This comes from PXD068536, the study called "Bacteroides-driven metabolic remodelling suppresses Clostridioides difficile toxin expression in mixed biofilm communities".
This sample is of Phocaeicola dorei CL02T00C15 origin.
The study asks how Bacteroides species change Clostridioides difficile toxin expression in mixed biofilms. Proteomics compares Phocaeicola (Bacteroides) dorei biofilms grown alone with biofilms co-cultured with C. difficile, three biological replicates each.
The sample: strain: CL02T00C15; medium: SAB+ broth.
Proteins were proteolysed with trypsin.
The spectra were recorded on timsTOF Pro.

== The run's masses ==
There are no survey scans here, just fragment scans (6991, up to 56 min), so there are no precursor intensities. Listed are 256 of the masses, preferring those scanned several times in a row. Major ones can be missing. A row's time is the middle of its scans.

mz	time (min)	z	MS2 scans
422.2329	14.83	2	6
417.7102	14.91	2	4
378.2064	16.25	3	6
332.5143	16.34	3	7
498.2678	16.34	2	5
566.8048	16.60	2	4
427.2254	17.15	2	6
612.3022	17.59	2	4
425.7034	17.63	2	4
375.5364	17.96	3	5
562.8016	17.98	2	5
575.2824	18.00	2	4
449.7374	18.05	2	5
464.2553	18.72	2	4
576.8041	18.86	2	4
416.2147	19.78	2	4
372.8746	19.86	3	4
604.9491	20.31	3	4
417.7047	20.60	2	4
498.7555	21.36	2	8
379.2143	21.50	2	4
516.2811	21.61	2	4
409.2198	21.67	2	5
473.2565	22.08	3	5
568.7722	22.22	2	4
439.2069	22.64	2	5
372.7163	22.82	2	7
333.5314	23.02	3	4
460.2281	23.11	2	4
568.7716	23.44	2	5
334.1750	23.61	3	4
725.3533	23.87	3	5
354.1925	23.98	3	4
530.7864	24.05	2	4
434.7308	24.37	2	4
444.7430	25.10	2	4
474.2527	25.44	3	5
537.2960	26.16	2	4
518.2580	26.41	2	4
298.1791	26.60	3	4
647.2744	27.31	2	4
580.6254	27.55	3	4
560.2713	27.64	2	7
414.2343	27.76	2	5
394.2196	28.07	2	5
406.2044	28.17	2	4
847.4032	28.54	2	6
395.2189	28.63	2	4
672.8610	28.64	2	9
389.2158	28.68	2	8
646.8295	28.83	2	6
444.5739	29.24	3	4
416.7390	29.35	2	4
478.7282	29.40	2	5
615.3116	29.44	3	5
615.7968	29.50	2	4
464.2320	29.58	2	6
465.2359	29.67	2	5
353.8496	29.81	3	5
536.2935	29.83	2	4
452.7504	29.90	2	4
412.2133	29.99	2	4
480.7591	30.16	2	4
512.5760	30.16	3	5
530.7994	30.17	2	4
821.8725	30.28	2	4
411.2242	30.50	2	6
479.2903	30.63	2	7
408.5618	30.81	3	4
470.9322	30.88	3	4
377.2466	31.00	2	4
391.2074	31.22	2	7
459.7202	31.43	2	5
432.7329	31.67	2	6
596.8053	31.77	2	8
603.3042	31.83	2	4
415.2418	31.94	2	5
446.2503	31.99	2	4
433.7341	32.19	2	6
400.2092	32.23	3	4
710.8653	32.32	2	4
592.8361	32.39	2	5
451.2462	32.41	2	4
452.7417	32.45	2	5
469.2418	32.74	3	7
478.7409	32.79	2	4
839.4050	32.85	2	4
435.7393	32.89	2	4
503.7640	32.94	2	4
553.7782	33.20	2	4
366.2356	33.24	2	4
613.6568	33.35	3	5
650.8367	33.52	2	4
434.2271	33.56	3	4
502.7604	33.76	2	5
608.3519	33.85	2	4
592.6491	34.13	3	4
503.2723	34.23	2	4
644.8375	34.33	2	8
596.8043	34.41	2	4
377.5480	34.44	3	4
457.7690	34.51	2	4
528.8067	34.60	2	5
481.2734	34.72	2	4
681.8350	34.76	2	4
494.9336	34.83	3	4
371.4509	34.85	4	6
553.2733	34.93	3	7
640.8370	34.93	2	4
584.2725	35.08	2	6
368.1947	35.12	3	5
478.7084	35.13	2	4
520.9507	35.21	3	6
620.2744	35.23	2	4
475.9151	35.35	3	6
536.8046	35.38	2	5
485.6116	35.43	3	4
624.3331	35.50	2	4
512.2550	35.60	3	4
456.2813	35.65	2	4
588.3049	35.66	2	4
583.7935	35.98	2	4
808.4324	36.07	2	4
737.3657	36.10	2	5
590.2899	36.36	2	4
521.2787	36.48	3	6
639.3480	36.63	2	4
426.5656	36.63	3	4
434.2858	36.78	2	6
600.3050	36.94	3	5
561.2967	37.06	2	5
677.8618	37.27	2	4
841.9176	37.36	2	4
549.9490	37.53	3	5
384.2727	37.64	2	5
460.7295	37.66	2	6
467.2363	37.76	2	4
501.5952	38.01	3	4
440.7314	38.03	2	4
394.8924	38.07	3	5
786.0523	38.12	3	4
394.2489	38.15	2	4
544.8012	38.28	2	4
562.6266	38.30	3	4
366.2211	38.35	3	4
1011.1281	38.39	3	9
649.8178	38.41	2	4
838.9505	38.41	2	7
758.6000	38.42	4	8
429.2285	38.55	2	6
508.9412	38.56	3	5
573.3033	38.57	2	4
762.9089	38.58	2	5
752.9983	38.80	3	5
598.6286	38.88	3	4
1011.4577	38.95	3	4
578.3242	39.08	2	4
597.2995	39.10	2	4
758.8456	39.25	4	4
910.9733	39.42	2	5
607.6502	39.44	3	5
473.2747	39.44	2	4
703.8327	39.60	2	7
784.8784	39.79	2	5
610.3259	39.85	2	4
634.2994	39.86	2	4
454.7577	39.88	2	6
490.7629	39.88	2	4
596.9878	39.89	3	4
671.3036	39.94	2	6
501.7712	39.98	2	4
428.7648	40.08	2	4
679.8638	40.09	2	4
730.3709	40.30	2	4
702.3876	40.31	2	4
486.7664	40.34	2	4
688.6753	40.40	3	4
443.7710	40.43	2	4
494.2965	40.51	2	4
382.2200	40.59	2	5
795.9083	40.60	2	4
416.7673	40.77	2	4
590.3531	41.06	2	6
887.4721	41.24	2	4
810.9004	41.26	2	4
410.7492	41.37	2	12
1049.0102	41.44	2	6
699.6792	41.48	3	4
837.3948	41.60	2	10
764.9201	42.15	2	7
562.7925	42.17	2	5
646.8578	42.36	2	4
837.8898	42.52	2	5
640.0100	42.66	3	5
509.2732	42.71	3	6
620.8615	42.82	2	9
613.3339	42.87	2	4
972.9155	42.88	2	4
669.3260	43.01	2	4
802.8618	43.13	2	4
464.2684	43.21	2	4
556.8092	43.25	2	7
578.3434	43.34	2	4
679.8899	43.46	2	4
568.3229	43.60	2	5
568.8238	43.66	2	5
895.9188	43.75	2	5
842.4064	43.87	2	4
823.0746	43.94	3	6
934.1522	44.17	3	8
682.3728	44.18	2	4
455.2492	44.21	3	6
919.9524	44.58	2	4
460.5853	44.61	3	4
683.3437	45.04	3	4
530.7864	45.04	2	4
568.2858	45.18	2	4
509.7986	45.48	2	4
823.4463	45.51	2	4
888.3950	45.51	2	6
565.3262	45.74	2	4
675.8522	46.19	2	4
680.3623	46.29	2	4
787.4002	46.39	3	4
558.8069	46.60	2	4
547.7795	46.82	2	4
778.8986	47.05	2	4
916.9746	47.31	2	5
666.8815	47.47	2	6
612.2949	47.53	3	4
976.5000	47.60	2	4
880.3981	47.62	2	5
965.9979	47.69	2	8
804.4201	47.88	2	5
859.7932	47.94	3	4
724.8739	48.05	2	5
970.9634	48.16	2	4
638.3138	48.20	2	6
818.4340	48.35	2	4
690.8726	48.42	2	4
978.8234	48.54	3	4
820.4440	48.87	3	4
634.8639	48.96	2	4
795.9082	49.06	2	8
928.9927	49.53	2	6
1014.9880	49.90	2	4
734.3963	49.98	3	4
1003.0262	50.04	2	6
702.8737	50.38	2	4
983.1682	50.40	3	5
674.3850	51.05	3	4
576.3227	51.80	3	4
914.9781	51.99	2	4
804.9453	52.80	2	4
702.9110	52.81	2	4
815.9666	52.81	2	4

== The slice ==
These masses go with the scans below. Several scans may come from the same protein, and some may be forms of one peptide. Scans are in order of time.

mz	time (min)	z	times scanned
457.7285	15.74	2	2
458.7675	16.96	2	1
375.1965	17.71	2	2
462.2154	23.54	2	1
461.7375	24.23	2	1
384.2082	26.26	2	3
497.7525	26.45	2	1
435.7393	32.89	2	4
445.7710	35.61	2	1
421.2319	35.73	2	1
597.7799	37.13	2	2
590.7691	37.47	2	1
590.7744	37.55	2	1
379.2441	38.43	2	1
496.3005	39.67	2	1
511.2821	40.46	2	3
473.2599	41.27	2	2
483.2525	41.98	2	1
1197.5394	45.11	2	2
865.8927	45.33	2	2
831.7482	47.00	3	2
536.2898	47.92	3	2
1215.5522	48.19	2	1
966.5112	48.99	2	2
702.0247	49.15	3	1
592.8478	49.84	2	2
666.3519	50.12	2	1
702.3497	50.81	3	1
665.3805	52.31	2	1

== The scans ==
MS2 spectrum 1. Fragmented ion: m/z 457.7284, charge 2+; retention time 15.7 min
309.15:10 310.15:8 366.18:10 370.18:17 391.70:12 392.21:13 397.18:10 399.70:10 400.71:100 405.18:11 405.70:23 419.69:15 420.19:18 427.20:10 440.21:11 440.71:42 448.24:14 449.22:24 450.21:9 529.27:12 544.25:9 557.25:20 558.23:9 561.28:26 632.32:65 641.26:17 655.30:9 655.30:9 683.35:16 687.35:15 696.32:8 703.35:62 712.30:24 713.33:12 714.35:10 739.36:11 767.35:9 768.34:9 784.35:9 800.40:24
Candidate sequences:
1) NPAANYHK 99%
Matched peaks: 400.71: y7++; 420.19: int. AANY; 449.22: parent-NH3++; 450.21: b5-H2O; 544.25: y4-NH3; 561.28: y4; 632.32: y5; 703.35: y6; 768.34: b7; 800.40: y7

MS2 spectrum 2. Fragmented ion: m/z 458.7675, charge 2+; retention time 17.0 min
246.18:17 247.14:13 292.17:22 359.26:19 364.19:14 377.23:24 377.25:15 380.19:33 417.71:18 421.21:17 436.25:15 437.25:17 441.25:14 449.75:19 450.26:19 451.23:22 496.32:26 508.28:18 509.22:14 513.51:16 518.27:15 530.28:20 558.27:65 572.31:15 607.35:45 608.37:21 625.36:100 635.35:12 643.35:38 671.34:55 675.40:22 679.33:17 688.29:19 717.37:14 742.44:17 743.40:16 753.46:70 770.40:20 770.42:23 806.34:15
Candidate sequences:
1) YKEHIVK 99%
Matched peaks: 246.18: y2; 292.17: b2; 359.26: y3; 377.23: y6++; 380.19: int. EHI; 421.21: b3; 450.26: parent-NH3++; 496.32: y4; 558.27: b4; 607.35: y5-H2O; 625.36: y5; 643.35: a5; 671.34: b5; 753.46: y6; 770.42: b6

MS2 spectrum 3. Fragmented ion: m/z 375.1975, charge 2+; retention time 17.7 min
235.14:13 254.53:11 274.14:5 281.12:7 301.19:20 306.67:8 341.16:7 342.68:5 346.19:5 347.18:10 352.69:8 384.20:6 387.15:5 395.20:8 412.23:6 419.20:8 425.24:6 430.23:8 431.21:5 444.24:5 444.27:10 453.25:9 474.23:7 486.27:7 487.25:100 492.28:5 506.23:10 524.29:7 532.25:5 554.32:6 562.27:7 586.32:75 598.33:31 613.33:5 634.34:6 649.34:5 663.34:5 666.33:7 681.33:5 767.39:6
Candidate sequences:
1) YVGEGPK 99%
Matched peaks: 235.14: a2; 301.19: y3; 430.23: y4; 487.25: y5; 506.23: b5; 586.32: y6

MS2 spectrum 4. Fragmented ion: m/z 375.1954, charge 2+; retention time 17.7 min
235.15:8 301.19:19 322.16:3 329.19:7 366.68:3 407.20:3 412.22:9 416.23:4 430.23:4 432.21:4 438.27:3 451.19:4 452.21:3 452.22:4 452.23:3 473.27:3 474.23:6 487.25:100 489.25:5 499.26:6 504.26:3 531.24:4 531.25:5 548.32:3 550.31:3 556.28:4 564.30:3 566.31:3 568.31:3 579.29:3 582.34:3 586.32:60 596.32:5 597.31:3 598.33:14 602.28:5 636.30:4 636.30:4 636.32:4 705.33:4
The same precursor as scan 3 and at about the same time. Shared peaks include scan 3's y3, y4, y5 and y6.
Candidate sequences:
1) YVGEGPK 99%
Matched peaks: 235.15: a2; 301.19: y3; 366.68: parent-NH3++; 412.22: y4-H2O; 430.23: y4; 487.25: y5; 568.31: y6-H2O; 586.32: y6

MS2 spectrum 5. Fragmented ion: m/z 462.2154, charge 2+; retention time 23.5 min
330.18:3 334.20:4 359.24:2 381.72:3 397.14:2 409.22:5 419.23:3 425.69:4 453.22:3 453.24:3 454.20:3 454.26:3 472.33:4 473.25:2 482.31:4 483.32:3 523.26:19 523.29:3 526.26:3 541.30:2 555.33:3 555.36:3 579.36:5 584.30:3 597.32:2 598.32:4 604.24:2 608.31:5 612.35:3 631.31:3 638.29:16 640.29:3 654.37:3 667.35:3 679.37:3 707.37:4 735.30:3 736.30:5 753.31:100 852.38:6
Candidate sequences:
1) AVDDNFSR 99%
Matched peaks: 409.22: y3; 523.26: y4; 638.29: y5; 735.30: y6-H2O; 753.31: y6; 852.38: y7

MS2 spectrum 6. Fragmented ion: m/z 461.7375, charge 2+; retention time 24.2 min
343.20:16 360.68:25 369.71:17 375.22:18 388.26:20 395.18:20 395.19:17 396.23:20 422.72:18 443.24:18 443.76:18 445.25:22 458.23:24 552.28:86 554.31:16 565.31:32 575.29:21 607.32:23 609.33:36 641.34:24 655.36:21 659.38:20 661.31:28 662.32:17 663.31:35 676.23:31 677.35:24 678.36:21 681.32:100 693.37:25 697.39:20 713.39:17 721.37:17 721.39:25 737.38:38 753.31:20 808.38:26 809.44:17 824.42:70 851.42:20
Candidate sequences:
1) AGLEAYNGK 90%
Matched peaks: 552.28: y5; 663.31: y6-H2O; 681.32: y6; 851.42: y8

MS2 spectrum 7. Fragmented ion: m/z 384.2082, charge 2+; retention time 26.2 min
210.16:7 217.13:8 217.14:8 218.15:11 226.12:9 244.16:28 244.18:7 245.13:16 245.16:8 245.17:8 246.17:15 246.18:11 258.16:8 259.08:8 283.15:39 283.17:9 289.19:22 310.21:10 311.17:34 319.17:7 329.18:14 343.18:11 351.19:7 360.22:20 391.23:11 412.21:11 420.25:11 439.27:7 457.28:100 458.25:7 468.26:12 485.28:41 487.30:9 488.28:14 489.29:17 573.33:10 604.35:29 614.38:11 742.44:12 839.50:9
Candidate sequences:
1) YFPAAAK 99%
Matched peaks: 218.15: y2; 283.15: a2; 289.19: y3; 311.17: int. PAAA; 360.22: y4; 457.28: y5; 604.35: y6

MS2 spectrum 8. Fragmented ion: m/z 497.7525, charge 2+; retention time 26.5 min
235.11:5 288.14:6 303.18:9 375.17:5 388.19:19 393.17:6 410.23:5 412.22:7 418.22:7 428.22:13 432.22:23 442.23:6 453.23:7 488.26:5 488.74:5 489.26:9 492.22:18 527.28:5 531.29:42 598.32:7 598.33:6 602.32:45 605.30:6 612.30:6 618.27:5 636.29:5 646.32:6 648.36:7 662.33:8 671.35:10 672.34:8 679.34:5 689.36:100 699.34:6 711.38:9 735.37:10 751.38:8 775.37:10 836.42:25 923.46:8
Candidate sequences:
1) ASFSAVEQR 99%
Matched peaks: 235.11: int. SF; 288.14: b3-H2O; 303.18: y2; 375.17: b4-H2O; 393.17: b4; 432.22: y3; 453.23: y8-H2O++; 488.74: parent-H2O++; 531.29: y4; 602.32: y5; 671.35: y6-H2O; 672.34: y6-NH3; 689.36: y6; 836.42: y7; 923.46: y8

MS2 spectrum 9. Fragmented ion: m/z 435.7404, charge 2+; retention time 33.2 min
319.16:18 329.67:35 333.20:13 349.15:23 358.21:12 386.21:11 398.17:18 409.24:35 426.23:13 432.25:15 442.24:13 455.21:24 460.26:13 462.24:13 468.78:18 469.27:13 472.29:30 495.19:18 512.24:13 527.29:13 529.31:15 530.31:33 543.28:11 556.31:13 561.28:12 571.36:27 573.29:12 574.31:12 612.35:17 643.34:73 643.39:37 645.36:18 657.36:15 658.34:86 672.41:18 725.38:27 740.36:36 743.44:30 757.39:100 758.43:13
Candidate sequences:
1) LNSFYVK 99%
Matched peaks: 349.15: int. NSF; 398.17: int. SFY; 409.24: y3; 556.31: y4; 643.34: y5; 740.36: y6-NH3; 757.39: y6

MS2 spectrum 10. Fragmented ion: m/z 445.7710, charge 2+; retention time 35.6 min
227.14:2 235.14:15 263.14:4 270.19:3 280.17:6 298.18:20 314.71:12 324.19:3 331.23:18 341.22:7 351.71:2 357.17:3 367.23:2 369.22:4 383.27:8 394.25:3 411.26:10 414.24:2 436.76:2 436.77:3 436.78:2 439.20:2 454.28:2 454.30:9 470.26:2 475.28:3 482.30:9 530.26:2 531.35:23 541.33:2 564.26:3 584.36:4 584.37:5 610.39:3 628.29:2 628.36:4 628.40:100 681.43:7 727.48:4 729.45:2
Candidate sequences:
1) YVPSIIAK 95%
Matched peaks: 235.14: a2; 263.14: b2; 298.18: int. PSI; 314.71: y6++; 331.23: y3; 482.30: int. PSIIA; 531.35: y5; 610.39: y6-H2O; 628.40: y6; 727.48: y7

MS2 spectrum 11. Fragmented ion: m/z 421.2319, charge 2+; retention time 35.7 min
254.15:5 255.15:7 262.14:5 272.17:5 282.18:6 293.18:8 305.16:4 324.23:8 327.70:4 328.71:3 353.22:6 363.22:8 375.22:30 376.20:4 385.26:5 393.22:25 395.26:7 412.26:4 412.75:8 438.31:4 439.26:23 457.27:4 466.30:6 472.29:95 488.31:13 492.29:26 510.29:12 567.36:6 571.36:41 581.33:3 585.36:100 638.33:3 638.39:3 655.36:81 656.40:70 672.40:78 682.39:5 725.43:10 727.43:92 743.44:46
Candidate sequences:
1) SVYVAFR 95%
Matched peaks: 305.16: y2-NH3; 376.20: y3-NH3; 393.22: y3; 492.29: y4; 638.33: y5-NH3; 655.36: y5
Likely also present: IAAPLLDK, 2+, precursor 420.76. Ions: 262.14: y2; 353.22: b4; 375.22: y3; 488.31: y4; 585.36: y5; 656.40: y6; 727.43: y7

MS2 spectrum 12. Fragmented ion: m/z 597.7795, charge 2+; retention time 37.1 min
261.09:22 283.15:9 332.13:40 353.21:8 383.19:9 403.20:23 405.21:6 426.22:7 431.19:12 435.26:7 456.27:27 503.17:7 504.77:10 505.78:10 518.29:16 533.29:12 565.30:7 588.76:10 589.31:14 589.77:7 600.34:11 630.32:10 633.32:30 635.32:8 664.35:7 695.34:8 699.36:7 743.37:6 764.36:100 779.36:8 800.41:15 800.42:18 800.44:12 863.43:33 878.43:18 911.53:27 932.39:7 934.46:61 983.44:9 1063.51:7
Candidate sequences:
1) MEAVMDIETR 99%
Matched peaks: 261.09: b2; 332.13: b3; 403.20: a4; 405.21: y3; 431.19: b4; 518.29: y4; 633.32: y5; 764.36: y6; 863.43: y7; 934.46: y8; 1063.51: y9

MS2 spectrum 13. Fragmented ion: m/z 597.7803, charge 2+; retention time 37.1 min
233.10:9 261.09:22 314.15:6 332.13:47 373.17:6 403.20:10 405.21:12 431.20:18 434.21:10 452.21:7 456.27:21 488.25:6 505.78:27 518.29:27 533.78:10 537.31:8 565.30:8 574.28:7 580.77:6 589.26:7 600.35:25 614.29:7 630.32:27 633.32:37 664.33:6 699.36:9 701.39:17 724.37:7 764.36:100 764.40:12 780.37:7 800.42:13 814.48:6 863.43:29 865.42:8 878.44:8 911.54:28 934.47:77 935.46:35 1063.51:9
Same precursor as scan 12 and at about the same time. Recurring here: that scan's b4, y3, y4, y5, y6, y7, y8 and y9.
Candidate sequences:
1) MEAVMDIETR 99%
Matched peaks: 233.10: a2; 261.09: b2; 332.13: b3; 403.20: a4; 405.21: y3; 431.20: b4; 518.29: y4; 589.26: parent-NH3++; 633.32: y5; 764.36: y6; 863.43: y7; 934.47: y8; 1063.51: y9

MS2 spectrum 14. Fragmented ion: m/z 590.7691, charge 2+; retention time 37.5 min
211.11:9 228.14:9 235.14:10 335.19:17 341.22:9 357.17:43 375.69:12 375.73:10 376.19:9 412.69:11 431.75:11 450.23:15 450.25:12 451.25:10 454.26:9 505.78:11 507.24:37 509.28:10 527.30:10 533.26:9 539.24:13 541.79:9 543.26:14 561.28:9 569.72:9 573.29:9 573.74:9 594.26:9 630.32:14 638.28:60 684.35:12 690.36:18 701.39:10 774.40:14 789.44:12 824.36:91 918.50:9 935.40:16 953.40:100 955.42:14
Candidate sequences:
1) NLEWMGDSTK 99%
Matched peaks: 211.11: b2-NH3; 228.14: b2; 335.19: y3; 357.17: b3; 412.69: y7++; 450.23: y4; 507.24: y5; 543.26: b4; 638.28: y6; 824.36: y7; 935.40: y8-H2O; 953.40: y8

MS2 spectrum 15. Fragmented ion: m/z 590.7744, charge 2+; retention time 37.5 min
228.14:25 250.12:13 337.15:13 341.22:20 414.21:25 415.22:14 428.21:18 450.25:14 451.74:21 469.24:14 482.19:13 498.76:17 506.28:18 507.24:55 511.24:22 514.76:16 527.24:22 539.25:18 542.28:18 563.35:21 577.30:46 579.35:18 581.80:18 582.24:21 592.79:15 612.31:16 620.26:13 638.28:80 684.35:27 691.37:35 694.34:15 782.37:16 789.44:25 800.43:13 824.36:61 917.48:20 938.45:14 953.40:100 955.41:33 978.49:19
The same precursor as scan 14 and at about the same time. The peaks in common include that scan's b2, y5, y6, y7 and y8.
Candidate sequences:
1) NLEWMGDSTK 90%
Matched peaks: 228.14: b2; 507.24: y5; 638.28: y6; 824.36: y7; 953.40: y8

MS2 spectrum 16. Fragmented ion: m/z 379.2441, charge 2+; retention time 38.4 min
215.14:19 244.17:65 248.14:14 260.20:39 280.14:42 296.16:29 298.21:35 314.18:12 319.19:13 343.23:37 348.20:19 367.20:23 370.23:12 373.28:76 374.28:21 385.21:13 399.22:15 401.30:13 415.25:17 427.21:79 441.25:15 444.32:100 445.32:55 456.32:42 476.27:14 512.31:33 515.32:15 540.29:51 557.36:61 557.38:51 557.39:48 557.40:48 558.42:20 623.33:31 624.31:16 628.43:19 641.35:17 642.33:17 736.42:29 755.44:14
Candidate sequences:
1) EALALLK 98%
Matched peaks: 260.20: y2; 296.16: b3-H2O; 298.21: int. LAL; 367.20: b4-H2O; 373.28: y3; 385.21: b4; 444.32: y4; 557.40: y5; 628.43: y6

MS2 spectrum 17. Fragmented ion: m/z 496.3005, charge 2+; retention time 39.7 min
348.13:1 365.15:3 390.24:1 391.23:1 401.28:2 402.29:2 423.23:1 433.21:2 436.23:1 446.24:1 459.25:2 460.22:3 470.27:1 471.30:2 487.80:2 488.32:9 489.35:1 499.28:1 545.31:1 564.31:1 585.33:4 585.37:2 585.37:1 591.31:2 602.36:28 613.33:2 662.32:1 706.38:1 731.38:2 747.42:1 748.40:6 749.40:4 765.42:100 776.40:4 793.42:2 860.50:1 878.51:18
Candidate sequences:
1) IIYNSLIR 99%
Matched peaks: 365.15: int. YNS; 390.24: b3; 401.28: y3; 488.32: y4; 585.33: y5-NH3; 591.31: b5; 602.36: y5; 747.42: y6-H2O; 748.40: y6-NH3; 765.42: y6; 860.50: y7-H2O; 878.51: y7

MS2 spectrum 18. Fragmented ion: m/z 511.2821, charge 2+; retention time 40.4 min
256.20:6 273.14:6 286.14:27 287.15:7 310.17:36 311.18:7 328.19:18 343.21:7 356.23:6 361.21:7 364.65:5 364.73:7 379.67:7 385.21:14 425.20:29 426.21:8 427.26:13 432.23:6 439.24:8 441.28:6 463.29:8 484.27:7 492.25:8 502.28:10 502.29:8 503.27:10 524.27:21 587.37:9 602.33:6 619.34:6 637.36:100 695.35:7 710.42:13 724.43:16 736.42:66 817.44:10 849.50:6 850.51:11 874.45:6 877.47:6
Candidate sequences:
1) GDLVLVDYK 99%
Matched peaks: 286.14: b3; 310.17: y2; 328.19: int. DLV; 385.21: b4; 425.20: y3; 427.26: int. VLVD; 502.28: parent-H2O++; 524.27: y4; 619.34: y5-H2O; 637.36: y5; 736.42: y6; 849.50: y7

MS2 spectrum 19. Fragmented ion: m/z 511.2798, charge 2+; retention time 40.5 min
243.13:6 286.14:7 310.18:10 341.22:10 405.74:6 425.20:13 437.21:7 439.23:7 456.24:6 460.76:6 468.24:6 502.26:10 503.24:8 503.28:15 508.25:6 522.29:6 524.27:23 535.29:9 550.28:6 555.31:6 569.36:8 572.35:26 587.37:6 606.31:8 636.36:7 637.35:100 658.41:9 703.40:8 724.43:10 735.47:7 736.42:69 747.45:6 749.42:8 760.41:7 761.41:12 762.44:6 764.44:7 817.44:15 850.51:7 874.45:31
The same precursor as scan 18 and at about the same time. Recurring here: scan 18's b3, y2, y3, y4, y5 and y6.
Candidate sequences:
1) GDLVLVDYK 99%
Matched peaks: 286.14: b3; 310.18: y2; 425.20: y3; 524.27: y4; 637.35: y5; 736.42: y6

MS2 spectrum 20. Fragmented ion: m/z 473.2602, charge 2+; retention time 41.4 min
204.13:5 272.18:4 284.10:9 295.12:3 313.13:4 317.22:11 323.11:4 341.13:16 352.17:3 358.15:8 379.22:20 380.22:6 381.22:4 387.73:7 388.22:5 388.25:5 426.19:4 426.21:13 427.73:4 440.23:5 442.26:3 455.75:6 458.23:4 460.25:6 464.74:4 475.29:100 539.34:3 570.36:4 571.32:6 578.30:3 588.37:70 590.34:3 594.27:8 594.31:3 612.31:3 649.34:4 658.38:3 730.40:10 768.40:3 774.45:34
Candidate sequences:
1) GNWISAIGK 99%
Matched peaks: 204.13: y2; 317.22: y3; 341.13: b3-NH3; 358.15: b3; 379.22: y7-NH3++; 387.73: y7++; 388.25: y4; 464.74: parent-NH3++; 475.29: y5; 570.36: y6-H2O; 588.37: y6; 774.45: y7

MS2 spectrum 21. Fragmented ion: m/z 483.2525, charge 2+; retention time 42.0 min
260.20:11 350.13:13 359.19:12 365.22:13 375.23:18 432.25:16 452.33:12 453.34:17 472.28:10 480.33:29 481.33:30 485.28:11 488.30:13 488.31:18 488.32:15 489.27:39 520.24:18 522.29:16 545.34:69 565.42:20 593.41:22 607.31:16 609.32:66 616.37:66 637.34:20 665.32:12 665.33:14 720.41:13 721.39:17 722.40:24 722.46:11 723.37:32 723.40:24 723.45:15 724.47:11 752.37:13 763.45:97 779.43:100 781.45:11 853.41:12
Candidate sequences:
1) DAGLSFDIK 99%
Matched peaks: 260.20: y2; 350.13: int. SFD; 522.29: y4; 609.32: y5; 722.40: y6; 779.43: y7
Likely also present: LRPLIESFGGVEK, 3+, precursor 482.27. Ions: 432.25: y4; 480.33: b4; 489.27: y5; 593.41: b5; 722.46: b6

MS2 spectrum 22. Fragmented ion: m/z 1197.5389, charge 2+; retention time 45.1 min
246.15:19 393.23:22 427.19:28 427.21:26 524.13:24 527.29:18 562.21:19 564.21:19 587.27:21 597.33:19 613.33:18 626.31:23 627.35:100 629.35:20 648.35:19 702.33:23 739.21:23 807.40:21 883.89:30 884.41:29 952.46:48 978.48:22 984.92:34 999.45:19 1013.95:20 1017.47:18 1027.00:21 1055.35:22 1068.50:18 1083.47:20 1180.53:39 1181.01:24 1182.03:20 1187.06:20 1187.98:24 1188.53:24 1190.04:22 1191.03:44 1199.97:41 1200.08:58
Candidate sequences:
1) EELTNNNYGYLMEGGNTTFAR 90%
Matched peaks: 246.15: y2; 393.23: y3; 587.27: b5; 952.46: y9; 1068.50: y19++; 1083.47: y10; 1188.53: parent-H2O++

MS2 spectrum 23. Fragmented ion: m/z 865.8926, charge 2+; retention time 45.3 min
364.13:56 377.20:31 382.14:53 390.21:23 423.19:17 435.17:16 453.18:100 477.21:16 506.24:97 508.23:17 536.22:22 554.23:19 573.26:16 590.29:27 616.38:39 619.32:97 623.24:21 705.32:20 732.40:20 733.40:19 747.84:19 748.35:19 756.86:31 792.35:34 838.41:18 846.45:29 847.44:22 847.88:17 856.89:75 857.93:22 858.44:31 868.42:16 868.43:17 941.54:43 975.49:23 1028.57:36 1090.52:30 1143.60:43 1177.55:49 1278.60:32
Candidate sequences:
1) MSYATSDENIIEAMR 99%
Matched peaks: 364.13: b3-H2O; 377.20: y3; 382.14: b3; 423.19: int. SYAT; 435.17: b4-H2O; 453.18: b4; 506.24: y4; 536.22: b5-H2O; 554.23: b5; 619.32: y5; 623.24: b6-H2O; 732.40: y6; 747.84: y13-H2O++; 748.35: y13-H2O++ isotope; 756.86: y13++; 846.45: y7; 856.89: parent-H2O++; 975.49: y8; 1090.52: y9; 1177.55: y10; 1278.60: y11

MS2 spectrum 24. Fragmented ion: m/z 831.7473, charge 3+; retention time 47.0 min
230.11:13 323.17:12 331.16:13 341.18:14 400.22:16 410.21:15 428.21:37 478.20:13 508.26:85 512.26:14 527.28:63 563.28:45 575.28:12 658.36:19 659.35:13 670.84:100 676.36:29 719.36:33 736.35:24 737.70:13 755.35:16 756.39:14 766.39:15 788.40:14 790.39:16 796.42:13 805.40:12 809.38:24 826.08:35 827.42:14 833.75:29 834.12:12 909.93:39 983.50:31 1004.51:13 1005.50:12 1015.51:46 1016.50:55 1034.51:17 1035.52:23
Candidate sequences:
1) NTIAYITTGSMPDLPQAEEQVSK 90%
Matched peaks: 400.22: b4; 508.26: y9++; 563.28: b5; 658.36: b6-H2O; 659.35: b6-NH3; 670.84: y12++; 676.36: b6; 719.36: y6; 736.35: y13++; 790.39: y7; 826.08: parent-NH3+++; 1004.51: b10-H2O; 1005.50: b10-NH3; 1015.51: y9; 1016.50: y9 isotope

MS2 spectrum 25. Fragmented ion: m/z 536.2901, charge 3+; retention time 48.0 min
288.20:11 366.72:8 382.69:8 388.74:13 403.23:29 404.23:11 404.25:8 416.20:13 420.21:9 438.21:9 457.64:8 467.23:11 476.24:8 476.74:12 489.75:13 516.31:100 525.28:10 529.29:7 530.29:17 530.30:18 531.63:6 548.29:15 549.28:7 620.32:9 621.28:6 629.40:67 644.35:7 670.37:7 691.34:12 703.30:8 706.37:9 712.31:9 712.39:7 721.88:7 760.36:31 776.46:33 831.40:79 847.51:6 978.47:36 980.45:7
Candidate sequences:
1) FKGQSPDAFILDLR 99%
Matched peaks: 288.20: y2; 388.74: y6++; 403.23: y3; 416.20: b8++; 516.31: y4; 530.29: parent-H2O+++; 530.30: y9++; 548.29: b5; 629.40: y5; 721.88: y13-NH3++; 760.36: b7; 776.46: y6; 831.40: b8; 847.51: y7; 978.47: b9

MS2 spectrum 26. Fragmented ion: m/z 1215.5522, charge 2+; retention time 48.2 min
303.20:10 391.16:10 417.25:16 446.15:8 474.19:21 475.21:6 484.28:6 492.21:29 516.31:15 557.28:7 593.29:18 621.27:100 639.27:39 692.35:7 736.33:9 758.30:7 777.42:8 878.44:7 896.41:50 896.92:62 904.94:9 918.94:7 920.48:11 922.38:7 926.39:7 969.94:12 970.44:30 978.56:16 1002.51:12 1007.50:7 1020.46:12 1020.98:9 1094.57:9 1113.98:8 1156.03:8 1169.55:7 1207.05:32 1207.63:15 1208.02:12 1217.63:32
Candidate sequences:
1) DQFTFPEGPANGYNDNFVNVGK 90%
Matched peaks: 303.20: y3; 391.16: b3; 417.25: y4; 474.19: b4-H2O; 475.21: int. TFPE; 492.21: b4; 516.31: y5; 621.27: b5-H2O; 639.27: b5; 736.33: b6; 777.42: y7; 896.41: y17++; 896.92: y17++ isotope; 922.38: b8; 969.94: y18++; 1020.46: y19++; 1169.55: y10; 1207.05: parent-NH3++

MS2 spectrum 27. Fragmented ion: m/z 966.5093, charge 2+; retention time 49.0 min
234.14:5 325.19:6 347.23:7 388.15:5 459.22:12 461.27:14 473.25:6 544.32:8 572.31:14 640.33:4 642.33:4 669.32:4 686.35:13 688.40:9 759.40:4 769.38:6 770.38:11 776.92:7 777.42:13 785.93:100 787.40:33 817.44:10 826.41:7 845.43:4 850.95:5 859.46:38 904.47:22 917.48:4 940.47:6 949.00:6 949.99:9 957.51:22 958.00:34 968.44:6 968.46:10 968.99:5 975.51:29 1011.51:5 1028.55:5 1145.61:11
Candidate sequences:
1) VDFPLNTGLASENLNLSK 99%
Matched peaks: 234.14: y2; 325.19: int. PLN; 347.23: y3; 459.22: b4; 461.27: y4; 572.31: b5; 669.32: b6-NH3; 686.35: b6; 688.40: y6; 769.38: b7-H2O; 770.38: b7-NH3; 776.92: y15-H2O++; 777.42: y15-NH3++; 785.93: y15++; 787.40: b7; 817.44: y7; 826.41: b8-H2O; 850.95: y16-NH3++; 859.46: y16++; 904.47: y8; 940.47: b9-NH3; 957.51: b9; 958.00: parent-NH3++; 975.51: y9; 1011.51: b10-NH3; 1145.61: y11

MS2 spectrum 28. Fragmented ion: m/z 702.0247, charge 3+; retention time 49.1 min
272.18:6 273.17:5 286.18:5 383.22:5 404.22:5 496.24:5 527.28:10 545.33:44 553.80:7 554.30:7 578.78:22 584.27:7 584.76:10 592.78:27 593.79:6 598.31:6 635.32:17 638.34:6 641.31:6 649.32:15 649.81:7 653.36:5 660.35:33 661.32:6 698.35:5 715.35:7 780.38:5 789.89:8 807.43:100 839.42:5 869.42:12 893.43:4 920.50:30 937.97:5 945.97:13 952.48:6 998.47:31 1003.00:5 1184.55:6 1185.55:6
Candidate sequences:
1) VNFVHNGTEWLFDPTVTK 90%
Matched peaks: 273.17: y5++; 404.22: y7++; 545.33: y5; 553.80: y9++; 554.30: y9++ isotope; 584.27: b10-NH3++; 592.78: b10++; 649.32: b11++; 660.35: y6; 780.38: b13++; 807.43: y7; 869.42: b8; 920.50: y8; 945.97: y16++; 998.47: b9; 1003.00: y17++; 1184.55: b10; 1185.55: b10 isotope

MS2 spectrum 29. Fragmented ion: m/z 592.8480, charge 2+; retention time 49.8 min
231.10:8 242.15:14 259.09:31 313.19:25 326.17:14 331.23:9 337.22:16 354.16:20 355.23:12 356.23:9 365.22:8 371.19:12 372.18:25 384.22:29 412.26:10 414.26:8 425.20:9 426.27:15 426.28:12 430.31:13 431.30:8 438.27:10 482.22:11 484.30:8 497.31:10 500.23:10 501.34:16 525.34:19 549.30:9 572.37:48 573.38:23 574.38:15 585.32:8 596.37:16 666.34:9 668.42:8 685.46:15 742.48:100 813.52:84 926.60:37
Candidate sequences:
1) EELAGLAAVLAK 99%
Matched peaks: 231.10: a2; 242.15: int. LAG; 259.09: b2; 313.19: int. AGLA; 331.23: y3; 354.16: b3-H2O; 355.23: int. LAGL; 371.19: int. ELAG; 372.18: b3; 425.20: b4-H2O; 430.31: y4; 482.22: b5-H2O; 500.23: b5; 501.34: y5; 572.37: y6; 666.34: b7-H2O; 685.46: y7; 742.48: y8; 813.52: y9; 926.60: y10

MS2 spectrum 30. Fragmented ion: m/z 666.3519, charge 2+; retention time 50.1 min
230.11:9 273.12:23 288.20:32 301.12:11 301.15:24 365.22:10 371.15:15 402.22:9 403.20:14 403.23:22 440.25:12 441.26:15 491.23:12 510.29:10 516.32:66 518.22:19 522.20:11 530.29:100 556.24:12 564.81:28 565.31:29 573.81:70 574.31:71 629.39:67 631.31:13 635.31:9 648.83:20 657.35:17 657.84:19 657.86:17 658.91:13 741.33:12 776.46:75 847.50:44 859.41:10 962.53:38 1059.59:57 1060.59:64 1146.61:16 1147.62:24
Against scan 25, the neutral mass is about 275.16 Da lighter. The peaks in common include that scan's y2, y3, y4, y5, y6, y7 and y9++. Shifted by that mass: scan 25's b5 to 273.12 (b3 here), b8 to 556.24 (b6 here).
Candidate sequences:
1) GQSPDAFILDLR 99%
Matched peaks: 273.12: b3; 288.20: y2; 371.15: int. SPDA; 403.23: y3; 516.32: y4; 530.29: y9++; 556.24: b6; 564.81: y10-H2O++; 565.31: y10-NH3++; 573.81: y10++; 574.31: y10++ isotope; 629.39: y5; 657.35: parent-H2O++; 657.84: parent-NH3++; 776.46: y6; 847.50: y7; 962.53: y8; 1059.59: y9; 1060.59: y9 isotope; 1146.61: y10

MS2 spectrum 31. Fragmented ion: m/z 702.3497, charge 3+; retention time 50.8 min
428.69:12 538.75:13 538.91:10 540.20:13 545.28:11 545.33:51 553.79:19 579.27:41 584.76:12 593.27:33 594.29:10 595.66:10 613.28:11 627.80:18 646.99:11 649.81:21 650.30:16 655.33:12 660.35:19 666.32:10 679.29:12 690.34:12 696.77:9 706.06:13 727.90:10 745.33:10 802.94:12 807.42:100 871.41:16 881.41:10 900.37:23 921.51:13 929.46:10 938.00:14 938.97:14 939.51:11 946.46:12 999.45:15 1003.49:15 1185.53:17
Against scan 28, this peptide measures about 0.97 Da heavier. The peaks in common include that scan's y5, y6, y7 and y9++. Shifted by that mass, divided by the ion's charge: scan 28's b9 to 999.45, b10 to 1185.53, b10++ to 593.27, b11++ to 649.81, y16++ to 946.46.
Candidate sequences:
1) VNFVHN(deam)GTEWLFDPTVTK 80%
Matched peaks: 545.28: y9-NH3++; 545.33: y5; 553.79: y9++; 584.76: b10-NH3++; 593.27: b10++; 649.81: b11++; 660.35: y6; 807.42: y7; 946.46: y16++; 999.45: b9; 1003.49: y17++; 1185.53: b10

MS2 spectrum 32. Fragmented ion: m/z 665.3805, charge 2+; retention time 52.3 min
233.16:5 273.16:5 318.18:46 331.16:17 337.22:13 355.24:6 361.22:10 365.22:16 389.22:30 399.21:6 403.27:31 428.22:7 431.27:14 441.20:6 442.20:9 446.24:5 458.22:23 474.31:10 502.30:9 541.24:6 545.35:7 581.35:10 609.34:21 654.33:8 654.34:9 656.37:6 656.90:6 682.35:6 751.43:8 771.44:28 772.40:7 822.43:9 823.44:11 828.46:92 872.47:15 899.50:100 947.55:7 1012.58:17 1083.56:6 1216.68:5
Candidate sequences:
1) IGFIAGPEWIVK 99%
Matched peaks: 318.18: b3; 389.22: int. GFIA; 403.27: a4; 431.27: b4; 474.31: a5; 502.30: b5; 545.35: y4; 656.37: b7; 771.44: y6; 828.46: y7; 899.50: y8; 1012.58: y9; 1216.68: y11

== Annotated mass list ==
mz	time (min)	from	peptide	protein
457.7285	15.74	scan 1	NPAANYHK	M13 family metallopeptidase (A0AA95HMT6)
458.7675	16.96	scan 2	YKEHIVK	M13 family metallopeptidase (A0AA95HMT6)
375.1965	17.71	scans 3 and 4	YVGEGPK	Choice-of-anchor J domain-containing protein (A0AA95HSK8)
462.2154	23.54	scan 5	AVDDNFSR	Aminotransferase (A0A0K2HDS4)
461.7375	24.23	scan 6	AGLEAYNGK	Choice-of-anchor J domain-containing protein (A0AA95HSK8)
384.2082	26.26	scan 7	YFPAAAK	M13 family metallopeptidase (A0AA95HMT6)
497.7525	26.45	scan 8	ASFSAVEQR	M13 family metallopeptidase (A0AA95HMT6)
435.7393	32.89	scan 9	LNSFYVK	M13 family metallopeptidase (A0AA95HMT6)
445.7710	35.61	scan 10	YVPSIIAK	Choice-of-anchor J domain-containing protein (A0AA95HSK8)
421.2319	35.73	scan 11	SVYVAFR	Choice-of-anchor J domain-containing protein (A0AA95HSK8)
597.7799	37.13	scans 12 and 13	MEAVMDIETR	M13 family metallopeptidase (A0AA95HMT6)
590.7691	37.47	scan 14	NLEWMGDSTK	M13 family metallopeptidase (A0AA95HMT6)
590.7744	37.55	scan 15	NLEWMGDSTK	M13 family metallopeptidase (A0AA95HMT6)
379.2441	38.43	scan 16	EALALLK	Aminotransferase (A0A0K2HDS4)
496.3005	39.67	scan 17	IIYNSLIR	Peptidase S41 (A0A076IJ99)
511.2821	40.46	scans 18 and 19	GDLVLVDYK	Choice-of-anchor J domain-containing protein (A0AA95HSK8)
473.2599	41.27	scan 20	GNWISAIGK	Peptidase S41 (A0A076IJ99)
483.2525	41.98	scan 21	DAGLSFDIK	Choice-of-anchor J domain-containing protein (A0AA95HSK8)
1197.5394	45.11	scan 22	EELTNNNYGYLMEGGNTTFAR	Peptidase S41 (A0A076IJ99)
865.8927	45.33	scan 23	MSYATSDENIIEAMR	Aminotransferase (A0A0K2HDS4)
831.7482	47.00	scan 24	NTIAYITTGSMPDLPQAEEQVSK	Peptidase S41 (A0A076IJ99)
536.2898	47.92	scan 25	FKGQSPDAFILDLR	Peptidase S41 (A0A076IJ99)
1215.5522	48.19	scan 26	DQFTFPEGPANGYNDNFVNVGK	Choice-of-anchor J domain-containing protein (A0AA95HSK8)
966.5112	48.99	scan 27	VDFPLNTGLASENLNLSK	Peptidase S41 (A0A076IJ99)
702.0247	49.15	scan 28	VNFVHNGTEWLFDPTVTK	Choice-of-anchor J domain-containing protein (A0AA95HSK8)
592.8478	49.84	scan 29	EELAGLAAVLAK	Aminotransferase (A0A0K2HDS4)
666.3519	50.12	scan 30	GQSPDAFILDLR	Peptidase S41 (A0A076IJ99)
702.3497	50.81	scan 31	VNFVHN(deam)GTEWLFDPTVTK (uncertain)	Choice-of-anchor J domain-containing protein (A0AA95HSK8), if the peptide is right
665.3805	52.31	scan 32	IGFIAGPEWIVK	Aminotransferase (A0A0K2HDS4)

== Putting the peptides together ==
- Scans 1, 2, 7, 8, 9, 12, 13, 14 and 15: 7 peptides of M13 family metallopeptidase (QNN11_06735, A0AA95HMT6). These scans cover residues 201-207, 223-232, 236-252, 370-376, 396-405 and 412-418 of its 678 residues.
- Scans 3, 4, 6, 10, 11, 18, 19, 21, 26 and 28: 8 peptides of Choice-of-anchor J domain-containing protein (QNN11_11175, A0AA95HSK8). These scans cover residues 89-96, 174-182, 262-270, 303-347 and 476-493 of its 630 residues. Scan 31 may belong here too.
- Scans 5, 16, 23, 29 and 32: 5 peptides of Aminotransferase (E1I98_19465, A0A0K2HDS4). These scans cover residues 56-63, 184-195, 246-257, 373-387 and 391-397 of its 397 residues.
- Scans 17, 20, 22, 24, 25, 27 and 30: 7 peptides of Peptidase S41 (DWW04_19670, A0A076IJ99). These scans cover residues 144-173, 250-263, 304-321, 424-446 and 449-456 of its 465 residues.